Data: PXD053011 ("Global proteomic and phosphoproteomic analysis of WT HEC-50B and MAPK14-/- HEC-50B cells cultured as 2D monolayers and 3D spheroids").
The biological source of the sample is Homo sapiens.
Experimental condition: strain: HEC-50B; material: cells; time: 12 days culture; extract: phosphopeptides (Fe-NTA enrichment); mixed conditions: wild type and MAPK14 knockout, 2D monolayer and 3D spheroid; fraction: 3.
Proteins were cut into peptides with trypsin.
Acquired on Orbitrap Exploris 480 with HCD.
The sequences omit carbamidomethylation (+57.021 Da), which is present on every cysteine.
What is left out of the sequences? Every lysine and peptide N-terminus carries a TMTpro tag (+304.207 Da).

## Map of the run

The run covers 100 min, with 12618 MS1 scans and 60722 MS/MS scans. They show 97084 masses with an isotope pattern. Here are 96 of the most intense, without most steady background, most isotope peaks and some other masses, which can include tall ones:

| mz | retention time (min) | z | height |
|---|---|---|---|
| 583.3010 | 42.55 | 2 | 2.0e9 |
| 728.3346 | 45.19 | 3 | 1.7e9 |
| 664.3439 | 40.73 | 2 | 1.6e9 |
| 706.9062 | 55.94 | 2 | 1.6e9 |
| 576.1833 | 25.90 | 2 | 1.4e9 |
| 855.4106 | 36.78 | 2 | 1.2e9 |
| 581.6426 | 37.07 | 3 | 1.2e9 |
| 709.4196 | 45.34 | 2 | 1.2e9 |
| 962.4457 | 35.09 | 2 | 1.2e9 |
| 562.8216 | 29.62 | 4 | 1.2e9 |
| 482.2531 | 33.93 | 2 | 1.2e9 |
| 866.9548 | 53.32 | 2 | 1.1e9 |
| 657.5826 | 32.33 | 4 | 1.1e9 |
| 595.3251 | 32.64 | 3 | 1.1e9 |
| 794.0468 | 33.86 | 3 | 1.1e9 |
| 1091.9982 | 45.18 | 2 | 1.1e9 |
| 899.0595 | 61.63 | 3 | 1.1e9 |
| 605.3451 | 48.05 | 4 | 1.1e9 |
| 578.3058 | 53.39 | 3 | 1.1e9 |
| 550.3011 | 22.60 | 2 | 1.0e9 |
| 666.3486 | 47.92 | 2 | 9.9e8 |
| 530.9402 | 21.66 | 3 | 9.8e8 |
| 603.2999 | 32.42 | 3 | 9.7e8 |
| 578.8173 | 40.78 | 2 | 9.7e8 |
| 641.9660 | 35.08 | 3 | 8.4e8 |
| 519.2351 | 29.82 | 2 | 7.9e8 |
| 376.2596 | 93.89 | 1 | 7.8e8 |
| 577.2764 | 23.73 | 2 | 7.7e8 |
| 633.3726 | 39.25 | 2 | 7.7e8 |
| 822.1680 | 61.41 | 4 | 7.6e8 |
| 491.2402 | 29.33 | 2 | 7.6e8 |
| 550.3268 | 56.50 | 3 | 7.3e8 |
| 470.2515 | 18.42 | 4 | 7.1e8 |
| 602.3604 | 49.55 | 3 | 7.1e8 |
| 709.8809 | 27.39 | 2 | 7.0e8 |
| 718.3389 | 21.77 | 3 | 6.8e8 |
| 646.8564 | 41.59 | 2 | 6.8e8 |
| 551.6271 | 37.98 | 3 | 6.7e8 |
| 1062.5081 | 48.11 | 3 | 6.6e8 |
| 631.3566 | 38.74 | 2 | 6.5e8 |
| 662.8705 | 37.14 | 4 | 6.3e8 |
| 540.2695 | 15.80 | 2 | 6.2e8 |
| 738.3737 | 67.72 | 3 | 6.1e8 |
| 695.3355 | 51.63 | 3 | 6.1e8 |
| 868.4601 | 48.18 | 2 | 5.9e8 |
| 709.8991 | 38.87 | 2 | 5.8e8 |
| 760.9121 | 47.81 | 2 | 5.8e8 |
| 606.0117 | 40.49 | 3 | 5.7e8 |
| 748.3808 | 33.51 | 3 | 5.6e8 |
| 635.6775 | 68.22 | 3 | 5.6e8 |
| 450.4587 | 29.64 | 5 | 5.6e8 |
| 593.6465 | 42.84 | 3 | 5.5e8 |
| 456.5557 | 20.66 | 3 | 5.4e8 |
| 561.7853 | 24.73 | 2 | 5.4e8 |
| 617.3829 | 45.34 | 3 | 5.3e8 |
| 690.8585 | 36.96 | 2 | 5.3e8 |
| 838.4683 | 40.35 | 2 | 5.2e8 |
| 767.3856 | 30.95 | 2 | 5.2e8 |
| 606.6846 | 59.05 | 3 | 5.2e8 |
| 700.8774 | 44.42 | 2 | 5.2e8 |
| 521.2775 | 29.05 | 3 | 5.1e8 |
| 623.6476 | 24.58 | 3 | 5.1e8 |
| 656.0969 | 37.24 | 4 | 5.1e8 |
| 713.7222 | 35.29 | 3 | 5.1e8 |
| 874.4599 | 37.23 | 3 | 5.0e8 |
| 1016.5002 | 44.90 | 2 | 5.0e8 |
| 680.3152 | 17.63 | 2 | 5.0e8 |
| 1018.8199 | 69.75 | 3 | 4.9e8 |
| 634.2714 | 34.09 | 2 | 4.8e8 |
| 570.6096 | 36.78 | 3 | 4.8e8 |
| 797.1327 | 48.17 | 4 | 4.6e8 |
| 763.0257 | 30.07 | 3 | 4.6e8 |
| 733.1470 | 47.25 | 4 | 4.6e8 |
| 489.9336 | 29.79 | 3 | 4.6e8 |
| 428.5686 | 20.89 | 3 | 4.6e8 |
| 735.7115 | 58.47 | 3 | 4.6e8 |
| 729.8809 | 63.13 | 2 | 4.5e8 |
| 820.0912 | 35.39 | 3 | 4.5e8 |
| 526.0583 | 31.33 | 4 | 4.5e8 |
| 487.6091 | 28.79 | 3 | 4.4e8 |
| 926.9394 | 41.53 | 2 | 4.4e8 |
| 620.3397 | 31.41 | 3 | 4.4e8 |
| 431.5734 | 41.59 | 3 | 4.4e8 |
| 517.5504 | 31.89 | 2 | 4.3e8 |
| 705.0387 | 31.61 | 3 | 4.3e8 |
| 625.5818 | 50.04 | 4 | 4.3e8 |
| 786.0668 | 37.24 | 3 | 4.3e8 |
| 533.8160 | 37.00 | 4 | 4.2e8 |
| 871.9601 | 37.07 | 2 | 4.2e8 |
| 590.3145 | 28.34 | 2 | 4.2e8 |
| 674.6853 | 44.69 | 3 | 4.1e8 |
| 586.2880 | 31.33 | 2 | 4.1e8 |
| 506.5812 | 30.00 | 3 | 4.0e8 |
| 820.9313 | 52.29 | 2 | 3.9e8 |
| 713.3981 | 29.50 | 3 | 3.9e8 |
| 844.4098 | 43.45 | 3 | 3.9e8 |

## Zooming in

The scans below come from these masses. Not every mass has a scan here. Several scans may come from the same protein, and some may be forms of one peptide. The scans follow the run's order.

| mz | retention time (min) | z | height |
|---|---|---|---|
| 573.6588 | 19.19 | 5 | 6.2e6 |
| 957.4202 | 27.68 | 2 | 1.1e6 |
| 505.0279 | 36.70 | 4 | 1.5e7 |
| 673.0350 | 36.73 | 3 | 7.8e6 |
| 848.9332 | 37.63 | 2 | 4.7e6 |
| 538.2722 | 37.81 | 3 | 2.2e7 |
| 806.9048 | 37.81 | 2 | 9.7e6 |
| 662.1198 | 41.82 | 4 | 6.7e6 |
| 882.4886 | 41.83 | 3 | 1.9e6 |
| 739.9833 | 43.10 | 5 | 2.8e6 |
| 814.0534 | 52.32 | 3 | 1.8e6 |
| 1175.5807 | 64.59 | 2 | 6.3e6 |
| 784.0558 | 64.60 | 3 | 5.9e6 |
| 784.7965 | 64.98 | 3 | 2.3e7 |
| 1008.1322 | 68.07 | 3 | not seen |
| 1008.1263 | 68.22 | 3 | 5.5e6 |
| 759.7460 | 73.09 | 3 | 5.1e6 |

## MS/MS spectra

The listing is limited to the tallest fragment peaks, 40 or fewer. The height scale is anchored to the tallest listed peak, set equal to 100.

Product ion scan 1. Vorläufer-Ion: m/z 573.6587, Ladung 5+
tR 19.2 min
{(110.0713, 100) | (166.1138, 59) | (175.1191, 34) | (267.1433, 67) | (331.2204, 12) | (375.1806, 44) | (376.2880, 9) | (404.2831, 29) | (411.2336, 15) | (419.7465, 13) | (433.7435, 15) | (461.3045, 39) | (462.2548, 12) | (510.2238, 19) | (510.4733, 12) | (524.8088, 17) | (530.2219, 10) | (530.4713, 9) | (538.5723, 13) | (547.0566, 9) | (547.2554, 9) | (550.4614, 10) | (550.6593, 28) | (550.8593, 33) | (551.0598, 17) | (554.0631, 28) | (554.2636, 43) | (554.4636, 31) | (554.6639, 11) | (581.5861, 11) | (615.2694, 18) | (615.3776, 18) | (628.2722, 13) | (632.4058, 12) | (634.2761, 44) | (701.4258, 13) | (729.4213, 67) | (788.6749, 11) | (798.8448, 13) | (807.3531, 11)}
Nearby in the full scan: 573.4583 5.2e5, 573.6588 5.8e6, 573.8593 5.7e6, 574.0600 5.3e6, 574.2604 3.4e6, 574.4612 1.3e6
Fragment annotation: immonium H at 110.07, y2++ at 166.11, y1 at 175.12, y4++ at 267.14, y2 at 331.22, y6++ at 375.18, a1 at 376.29, b1 at 404.28, b6++ at 433.74, b2 at 461.30, b7++ at 462.25, prec-H3PO4^5 at 554.06, prec-H3PO4^5 13C at 554.26, prec-H3PO4^5 13C2 at 554.46, prec-H3PO4^5 13C3 at 554.66, b4 at 615.38, a5 at 701.43, b5 at 729.42, y15-H3PO4++ at 807.35
Peptide call: VGPGNHGTEGS(ph)GGERHSDTDSDRR - 45% or VGPGNHGTEGSGGERHS(ph)DTDSDRR - 35%
Source protein: Translocation protein SEC62 (SEC62, Q99442)

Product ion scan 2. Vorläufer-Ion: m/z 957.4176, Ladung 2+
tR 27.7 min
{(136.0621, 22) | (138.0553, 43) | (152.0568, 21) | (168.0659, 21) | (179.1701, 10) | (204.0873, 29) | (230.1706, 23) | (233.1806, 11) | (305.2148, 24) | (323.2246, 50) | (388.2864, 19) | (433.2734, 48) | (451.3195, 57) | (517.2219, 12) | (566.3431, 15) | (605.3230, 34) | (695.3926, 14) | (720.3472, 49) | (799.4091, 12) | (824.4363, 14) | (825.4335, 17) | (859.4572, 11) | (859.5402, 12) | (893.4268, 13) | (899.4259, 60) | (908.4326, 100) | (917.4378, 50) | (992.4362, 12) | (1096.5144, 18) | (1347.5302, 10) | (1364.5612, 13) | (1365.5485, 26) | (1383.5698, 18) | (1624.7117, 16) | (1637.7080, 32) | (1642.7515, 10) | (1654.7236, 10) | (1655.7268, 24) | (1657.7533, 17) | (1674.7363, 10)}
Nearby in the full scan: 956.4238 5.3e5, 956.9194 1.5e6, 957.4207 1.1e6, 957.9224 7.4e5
Fragment annotation: tag ion at 305.21, b1 at 433.27, y1 at 451.32, y2 at 566.34, b3 at 605.32, y3 at 695.39, b4 at 720.35, y4 at 824.44, y4 13C at 825.43, b10-H3PO4 at 1364.56
Peptide call: QGDDS(ph)SDEEDK isolated at M+1 - 50% or QGDDSS(ph)DEEDK isolated at M+1 - 45%
Source protein: Syntaxin-4 (STX4, Q12846)

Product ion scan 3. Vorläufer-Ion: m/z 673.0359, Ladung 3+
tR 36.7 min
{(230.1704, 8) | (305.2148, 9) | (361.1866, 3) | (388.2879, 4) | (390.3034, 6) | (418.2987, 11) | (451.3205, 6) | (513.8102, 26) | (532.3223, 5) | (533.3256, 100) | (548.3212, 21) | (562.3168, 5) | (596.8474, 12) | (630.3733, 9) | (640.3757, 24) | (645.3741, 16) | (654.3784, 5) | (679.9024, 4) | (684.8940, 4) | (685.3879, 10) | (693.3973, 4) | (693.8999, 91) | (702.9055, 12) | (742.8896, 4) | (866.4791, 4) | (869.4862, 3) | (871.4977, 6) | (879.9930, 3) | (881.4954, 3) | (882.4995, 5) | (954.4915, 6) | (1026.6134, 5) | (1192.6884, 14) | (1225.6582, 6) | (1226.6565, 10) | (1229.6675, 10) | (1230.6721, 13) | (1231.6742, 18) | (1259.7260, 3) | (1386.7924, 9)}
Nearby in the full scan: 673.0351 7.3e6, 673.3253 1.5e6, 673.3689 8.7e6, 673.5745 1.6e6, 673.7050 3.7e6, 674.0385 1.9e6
Fragment annotation: tag ion at 305.21, a1 at 390.30, b1 at 418.30, y1 at 451.32, y6++ at 513.81, b2 at 533.33, y7-H3PO4++ at 548.32, y8-H3PO4++ at 596.85, b3 at 630.37, prec-H3PO4+++ at 640.38, y9-H3PO4++ at 645.37, y10-H3PO4++ at 693.90, y10++ at 742.89, y6 at 1026.61, y8-H3PO4 at 1192.69, y10-H3PO4 at 1386.79
Peptide call: LDPPPS(ph)PHANRK - 99%
Source protein: Arf-GAP with GTPase, ANK repeat and PH domain-containing protein 1 (AGAP1, Q9UPQ3)

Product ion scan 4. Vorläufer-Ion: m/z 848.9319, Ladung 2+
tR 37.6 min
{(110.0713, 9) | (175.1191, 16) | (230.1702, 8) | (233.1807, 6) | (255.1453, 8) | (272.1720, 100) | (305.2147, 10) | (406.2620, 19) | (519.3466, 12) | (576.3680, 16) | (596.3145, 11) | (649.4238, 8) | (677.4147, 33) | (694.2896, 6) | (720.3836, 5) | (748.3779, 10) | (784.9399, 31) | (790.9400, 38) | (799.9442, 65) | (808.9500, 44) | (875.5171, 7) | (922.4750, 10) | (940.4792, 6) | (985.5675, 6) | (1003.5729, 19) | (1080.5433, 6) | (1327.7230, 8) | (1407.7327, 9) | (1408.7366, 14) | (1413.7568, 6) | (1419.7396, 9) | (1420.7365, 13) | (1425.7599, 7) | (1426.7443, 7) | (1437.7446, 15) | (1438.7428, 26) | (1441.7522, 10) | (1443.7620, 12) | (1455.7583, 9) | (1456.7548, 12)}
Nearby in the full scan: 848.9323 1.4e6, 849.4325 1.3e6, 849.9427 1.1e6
Fragment annotation: y1 at 175.12, y2-NH3 at 255.15, y2 at 272.17, tag ion at 305.21, b1 at 406.26, b2 at 519.35, b3 at 576.37, y6-H3PO4 at 596.31, a4 at 649.42, b4 at 677.41, y6 at 694.29, prec-H3PO4++ at 799.94, b6 at 875.52, y9-H3PO4 at 922.48, b7-H2O at 985.57, b7 at 1003.57, y11-H3PO4 at 1080.54, b11-H3PO4 at 1327.72
Peptide call: TLGTPTQPGST(ph)PR - 85% or TLGTPTQPGS(ph)TPR - 15%
Source protein: Nucleoporin NUP35 (NUP35, Q8NFH5)

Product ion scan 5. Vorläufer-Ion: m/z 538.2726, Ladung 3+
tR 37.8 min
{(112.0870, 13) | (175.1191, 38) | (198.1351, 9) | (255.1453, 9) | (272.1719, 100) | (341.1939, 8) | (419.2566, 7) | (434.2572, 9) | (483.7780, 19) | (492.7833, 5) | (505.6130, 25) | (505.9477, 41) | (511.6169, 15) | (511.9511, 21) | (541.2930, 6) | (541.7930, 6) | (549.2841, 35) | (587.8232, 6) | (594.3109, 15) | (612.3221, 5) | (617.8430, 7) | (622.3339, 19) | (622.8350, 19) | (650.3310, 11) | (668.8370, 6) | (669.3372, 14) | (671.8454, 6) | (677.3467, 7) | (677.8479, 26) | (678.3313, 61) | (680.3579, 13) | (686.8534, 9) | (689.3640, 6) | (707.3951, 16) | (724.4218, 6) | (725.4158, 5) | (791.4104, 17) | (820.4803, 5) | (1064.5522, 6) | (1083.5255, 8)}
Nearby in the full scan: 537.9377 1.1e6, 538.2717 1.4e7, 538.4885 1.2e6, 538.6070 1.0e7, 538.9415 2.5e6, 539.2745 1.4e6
Fragment annotation: immonium R-NH3 at 112.09, y1 at 175.12, y2-NH3 at 255.15, y2 at 272.17, y3-H3PO4 at 341.19, y7-H3PO4++ at 419.26, b1 at 434.26, y8-H3PO4++ at 483.78, prec-H3PO4+++ at 505.61, prec-H3PO4+++ 13C at 505.95, y9-H3PO4++ at 541.29, y9-H3PO4++ 13C at 541.79, b2 at 549.28, b7++ at 587.82, b8-H3PO4++ at 622.33, b8-H3PO4++ 13C at 622.84, a3 at 650.33, b3 at 678.33, y6-H3PO4 at 724.42, b4 at 791.41
Peptide call: EDEILNRS(ph)PR - 99%
Source protein: Calnexin (CANX, P27824)

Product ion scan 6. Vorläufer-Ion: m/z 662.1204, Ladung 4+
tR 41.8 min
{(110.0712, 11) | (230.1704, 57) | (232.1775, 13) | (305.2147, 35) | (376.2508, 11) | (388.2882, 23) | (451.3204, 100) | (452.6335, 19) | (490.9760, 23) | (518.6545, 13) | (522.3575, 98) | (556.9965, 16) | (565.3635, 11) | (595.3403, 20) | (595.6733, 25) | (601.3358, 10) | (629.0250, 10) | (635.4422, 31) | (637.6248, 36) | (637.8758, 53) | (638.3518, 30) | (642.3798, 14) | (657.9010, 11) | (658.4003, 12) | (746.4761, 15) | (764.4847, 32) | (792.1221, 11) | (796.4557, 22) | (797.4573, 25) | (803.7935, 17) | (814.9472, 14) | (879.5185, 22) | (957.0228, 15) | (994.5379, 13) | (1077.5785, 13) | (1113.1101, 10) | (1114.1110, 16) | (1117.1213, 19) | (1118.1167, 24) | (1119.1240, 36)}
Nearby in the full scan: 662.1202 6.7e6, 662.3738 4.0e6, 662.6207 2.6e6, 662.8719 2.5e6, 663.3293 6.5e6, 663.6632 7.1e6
Fragment annotation: tag ion at 305.21, b1 at 376.25, y1 at 451.32, b4+++ at 452.63, b5+++ at 490.98, y2 at 522.36, y3 at 635.44, prec-H3PO4++++ at 637.62, prec-H3PO4++++ 13C at 637.88, y4-H2O at 746.48, y4 at 764.48, y5 at 879.52, b9-H3PO4++ at 957.02, y6 at 994.54, y7-H3PO4 at 1077.58
Peptide call: AKKDDT(ph)DDEIAK - 99%
Source protein: Calnexin (CANX, P27824)

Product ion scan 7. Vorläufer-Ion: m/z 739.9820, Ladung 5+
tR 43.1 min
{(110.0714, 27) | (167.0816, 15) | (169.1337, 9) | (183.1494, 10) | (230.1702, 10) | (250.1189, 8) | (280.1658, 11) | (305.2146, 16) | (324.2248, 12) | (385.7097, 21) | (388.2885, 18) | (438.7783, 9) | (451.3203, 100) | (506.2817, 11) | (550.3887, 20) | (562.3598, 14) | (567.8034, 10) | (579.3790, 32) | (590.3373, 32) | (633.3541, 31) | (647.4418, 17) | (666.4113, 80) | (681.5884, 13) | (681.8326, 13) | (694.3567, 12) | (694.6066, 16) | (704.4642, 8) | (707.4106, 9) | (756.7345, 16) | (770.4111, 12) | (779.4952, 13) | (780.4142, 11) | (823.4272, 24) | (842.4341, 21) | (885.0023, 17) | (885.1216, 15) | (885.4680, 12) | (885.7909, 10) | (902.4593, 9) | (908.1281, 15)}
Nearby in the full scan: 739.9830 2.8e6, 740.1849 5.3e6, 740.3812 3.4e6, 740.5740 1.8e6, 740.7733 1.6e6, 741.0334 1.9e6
Fragment annotation: immonium H at 110.07, tag ion at 305.21, b5++ at 385.71, y5++ at 438.78, y1 at 451.32, b7++ at 506.28, y2 at 579.38, b11+++ at 590.34, b4 at 633.35, y3 at 666.41, b16+++ at 756.73, b5 at 770.41, y4 at 779.50, b17+++ at 780.41, b18+++ at 823.43, b19+++ at 842.43, b11++ at 885.00, b20+++ at 885.12
Peptide call: DAAAHLQTSHKPSAEDAEGQS(ph)PLSQK - 80% or DAAAHLQTSHKPS(ph)AEDAEGQSPLSQK - 15%
Source protein: Nuclear receptor-binding factor 2 (NRBF2, Q96F24)

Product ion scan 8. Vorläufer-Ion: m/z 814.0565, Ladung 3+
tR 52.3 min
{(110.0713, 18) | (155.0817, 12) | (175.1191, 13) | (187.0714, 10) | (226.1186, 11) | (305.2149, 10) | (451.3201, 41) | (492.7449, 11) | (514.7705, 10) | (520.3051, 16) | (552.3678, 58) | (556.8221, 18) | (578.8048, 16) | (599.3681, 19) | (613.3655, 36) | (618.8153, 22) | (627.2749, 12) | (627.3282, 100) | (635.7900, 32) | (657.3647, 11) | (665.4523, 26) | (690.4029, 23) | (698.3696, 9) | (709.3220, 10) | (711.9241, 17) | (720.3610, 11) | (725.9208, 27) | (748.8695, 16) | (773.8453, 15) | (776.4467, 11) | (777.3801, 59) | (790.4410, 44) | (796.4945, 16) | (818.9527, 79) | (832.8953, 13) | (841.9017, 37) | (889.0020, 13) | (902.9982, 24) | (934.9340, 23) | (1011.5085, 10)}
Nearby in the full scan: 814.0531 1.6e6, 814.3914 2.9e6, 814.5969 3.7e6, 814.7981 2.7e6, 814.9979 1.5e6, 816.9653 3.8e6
Fragment annotation: immonium H at 110.07, tag ion at 305.21, y1 at 451.32, b7-H3PO4++ at 492.74, b2 at 520.31, y2 at 552.37, b10-H3PO4++ at 635.79, b3 at 657.36, y3 at 665.45, b11-H3PO4++ at 709.32, b12-H3PO4++ at 773.85, y4 at 796.49
Peptide call: SQHS(ph)SGNGNDFEMITK - 65% or SQHSS(ph)GNGNDFEMITK - 35%
Source protein: Translocation protein SEC62 (SEC62, Q99442)

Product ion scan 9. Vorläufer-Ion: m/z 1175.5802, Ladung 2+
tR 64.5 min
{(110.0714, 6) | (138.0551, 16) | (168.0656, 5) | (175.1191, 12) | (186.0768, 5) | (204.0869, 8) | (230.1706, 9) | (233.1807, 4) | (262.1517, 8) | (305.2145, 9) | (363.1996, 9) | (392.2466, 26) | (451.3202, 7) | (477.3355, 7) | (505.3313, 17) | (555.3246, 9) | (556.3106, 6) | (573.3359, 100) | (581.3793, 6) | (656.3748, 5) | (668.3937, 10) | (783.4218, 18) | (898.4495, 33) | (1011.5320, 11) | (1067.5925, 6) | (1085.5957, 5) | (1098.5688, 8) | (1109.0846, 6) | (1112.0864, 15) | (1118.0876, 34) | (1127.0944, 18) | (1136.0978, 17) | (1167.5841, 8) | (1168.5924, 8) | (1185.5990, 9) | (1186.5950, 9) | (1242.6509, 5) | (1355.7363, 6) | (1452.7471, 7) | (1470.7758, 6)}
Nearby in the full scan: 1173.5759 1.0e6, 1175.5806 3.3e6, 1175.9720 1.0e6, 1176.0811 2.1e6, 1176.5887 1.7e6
Fragment annotation: y1 at 175.12, y2 at 262.15, tag ion at 305.21, y3 at 363.20, b1 at 392.25, a2 at 477.34, b2 at 505.33, y5-H2O at 555.32, y5-NH3 at 556.31, y5 at 573.34, y6-H3PO4 at 656.37, b3 at 668.39, b4 at 783.42, b5 at 898.45, b6 at 1011.53, y11-H3PO4 at 1067.59, b7 at 1098.57, b8-H2O at 1167.58, b8-H2O 13C at 1168.59, b8 at 1185.60, b8 13C at 1186.60, b11 at 1452.75
Peptide call: SIYDDISSPGLGST(ph)PLTSR - 95%
Source protein: Nucleoporin NUP35 (NUP35, Q8NFH5)

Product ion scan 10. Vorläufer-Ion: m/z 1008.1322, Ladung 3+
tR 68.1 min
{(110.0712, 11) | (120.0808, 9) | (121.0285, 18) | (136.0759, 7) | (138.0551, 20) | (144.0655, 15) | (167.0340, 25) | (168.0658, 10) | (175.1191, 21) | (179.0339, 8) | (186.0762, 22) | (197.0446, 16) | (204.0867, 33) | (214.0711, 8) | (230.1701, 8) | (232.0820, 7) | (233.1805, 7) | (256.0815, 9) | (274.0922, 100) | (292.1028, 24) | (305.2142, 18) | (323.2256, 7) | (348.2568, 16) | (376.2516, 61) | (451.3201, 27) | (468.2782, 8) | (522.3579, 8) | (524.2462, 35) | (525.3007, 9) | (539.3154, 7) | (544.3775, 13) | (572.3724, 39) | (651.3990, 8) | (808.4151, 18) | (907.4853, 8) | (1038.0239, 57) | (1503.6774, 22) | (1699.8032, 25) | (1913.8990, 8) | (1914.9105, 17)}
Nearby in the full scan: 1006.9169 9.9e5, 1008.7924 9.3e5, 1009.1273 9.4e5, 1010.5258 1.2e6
Fragment annotation: none made
Peptide call: unidentified

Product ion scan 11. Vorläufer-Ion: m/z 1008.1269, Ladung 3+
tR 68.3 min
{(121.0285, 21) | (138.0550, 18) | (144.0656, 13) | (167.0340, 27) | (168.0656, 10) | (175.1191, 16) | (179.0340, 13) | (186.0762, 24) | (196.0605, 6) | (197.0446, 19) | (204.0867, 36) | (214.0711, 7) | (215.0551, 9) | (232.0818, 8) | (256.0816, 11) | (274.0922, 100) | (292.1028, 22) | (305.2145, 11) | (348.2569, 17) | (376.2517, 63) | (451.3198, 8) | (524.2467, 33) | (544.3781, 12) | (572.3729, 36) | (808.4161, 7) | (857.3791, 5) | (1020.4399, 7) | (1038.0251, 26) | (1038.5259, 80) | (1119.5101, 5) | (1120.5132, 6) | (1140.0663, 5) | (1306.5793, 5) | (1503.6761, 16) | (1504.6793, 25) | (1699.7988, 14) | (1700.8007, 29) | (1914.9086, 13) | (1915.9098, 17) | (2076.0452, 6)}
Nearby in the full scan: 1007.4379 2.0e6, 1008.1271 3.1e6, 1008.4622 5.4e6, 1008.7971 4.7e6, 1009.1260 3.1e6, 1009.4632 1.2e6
Fragment annotation: oxonium HexNAc fragment at 138.06, oxonium HexNAc fragment at 144.07, oxonium HexNAc-2H2O at 168.07, y1 at 175.12, oxonium HexNAc-H2O at 186.08, oxonium HexNAc at 204.09, oxonium NeuAc-H2O at 274.09, oxonium NeuAc at 292.10, tag ion at 305.21, a1 at 348.26, b1 at 376.25, y4 at 524.25, a3 at 544.38, b3 at 572.37, y7 at 857.38, y8 at 1020.44, Y0++ at 1038.03, y9 at 1119.51, y9 13C at 1120.51, y13 at 1503.68, y13 13C at 1504.68, y15 at 1699.80, y15 13C at 1700.80
Peptide call: APVPTGEVYFADSFDR with O-linked sugar of composition HexNAc1Hex1NeuAc2 (+947.323 Da); the site is not settled - 90%
Source protein: Calnexin (CANX, P27824)

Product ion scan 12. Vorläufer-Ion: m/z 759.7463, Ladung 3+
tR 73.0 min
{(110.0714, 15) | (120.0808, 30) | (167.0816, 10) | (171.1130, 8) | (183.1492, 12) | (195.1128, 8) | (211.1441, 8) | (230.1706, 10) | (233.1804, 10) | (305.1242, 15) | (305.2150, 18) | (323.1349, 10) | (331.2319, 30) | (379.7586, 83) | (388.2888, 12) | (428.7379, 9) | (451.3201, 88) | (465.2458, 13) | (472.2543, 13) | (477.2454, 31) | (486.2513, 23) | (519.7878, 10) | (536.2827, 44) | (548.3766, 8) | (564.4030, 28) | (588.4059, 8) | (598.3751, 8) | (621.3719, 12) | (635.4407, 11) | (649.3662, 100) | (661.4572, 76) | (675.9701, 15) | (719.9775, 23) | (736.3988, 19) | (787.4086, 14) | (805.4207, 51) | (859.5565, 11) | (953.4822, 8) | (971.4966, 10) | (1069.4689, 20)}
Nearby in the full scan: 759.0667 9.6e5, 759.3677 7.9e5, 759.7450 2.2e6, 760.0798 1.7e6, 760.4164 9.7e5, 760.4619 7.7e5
Fragment annotation: immonium F at 120.08, int. PI-CO at 183.15, int. PP at 195.11, int. PI at 211.14, tag ion at 305.22, y3++ at 331.23, y4++ at 379.76, y1 at 451.32, b1 at 465.25, b2 at 536.28, y2 at 564.40, a3 at 621.37, b3 at 649.37, y3 at 661.46, b4 at 736.40, b5-H3PO4 at 805.42, y5 at 859.56, b7-H2O at 1069.47
Peptide call: CALSS(ph)PSLAFTPPIK - 98%
Source protein: Nucleoporin NUP35 (NUP35, Q8NFH5)

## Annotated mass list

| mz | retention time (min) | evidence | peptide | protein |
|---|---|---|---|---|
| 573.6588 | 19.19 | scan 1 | VGPGNHGTEGS(ph)GGERHSDTDSDRR (site uncertain) | SEC62 |
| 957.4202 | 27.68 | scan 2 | QGDDS(ph)SDEEDK isolated at M+1 (site uncertain) | STX4 |
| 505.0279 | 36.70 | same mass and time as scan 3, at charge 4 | LDPPPS(ph)PHANRK | AGAP1 |
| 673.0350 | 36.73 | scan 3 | LDPPPS(ph)PHANRK | AGAP1 |
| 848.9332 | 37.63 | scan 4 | TLGTPTQPGST(ph)PR (site uncertain) | NUP35 |
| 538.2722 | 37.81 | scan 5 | EDEILNRS(ph)PR | CANX |
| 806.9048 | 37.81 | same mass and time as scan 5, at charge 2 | EDEILNRS(ph)PR | CANX |
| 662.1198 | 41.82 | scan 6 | AKKDDT(ph)DDEIAK | CANX |
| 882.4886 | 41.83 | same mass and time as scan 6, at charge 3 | AKKDDT(ph)DDEIAK | CANX |
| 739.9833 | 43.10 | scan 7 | DAAAHLQTSHKPSAEDAEGQS(ph)PLSQK (site uncertain) | NRBF2 |
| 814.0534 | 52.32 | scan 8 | SQHS(ph)SGNGNDFEMITK (site uncertain) | SEC62 |
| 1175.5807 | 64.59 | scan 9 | SIYDDISSPGLGST(ph)PLTSR | NUP35 |
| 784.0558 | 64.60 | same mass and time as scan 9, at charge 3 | SIYDDISSPGLGST(ph)PLTSR | NUP35 |
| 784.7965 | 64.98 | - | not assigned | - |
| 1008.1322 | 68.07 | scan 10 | not assigned | - |
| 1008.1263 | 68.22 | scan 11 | APVPTGEVYFADSFDR plus O-linked sugar of composition HexNAc1Hex1NeuAc2 (+947.323 Da), site not determined | CANX |
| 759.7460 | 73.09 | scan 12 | CALSS(ph)PSLAFTPPIK | NUP35 |

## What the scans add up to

- Scans 1 and 8: 2 peptides of Translocation protein SEC62 (SEC62, Q99442). These scans cover residues 325-348 and 353-368 of its 399 residues.
- Scans 4, 9 and 12: 3 peptides of Nucleoporin NUP35 (NUP35, Q8NFH5). These scans cover residues 93-111 and 255-282 of its 326 residues.
- Scans 5, 6 and 11: 3 peptides of Calnexin (CANX, P27824). These scans cover residues 62-77, 88-99 and 576-585 of its 592 residues.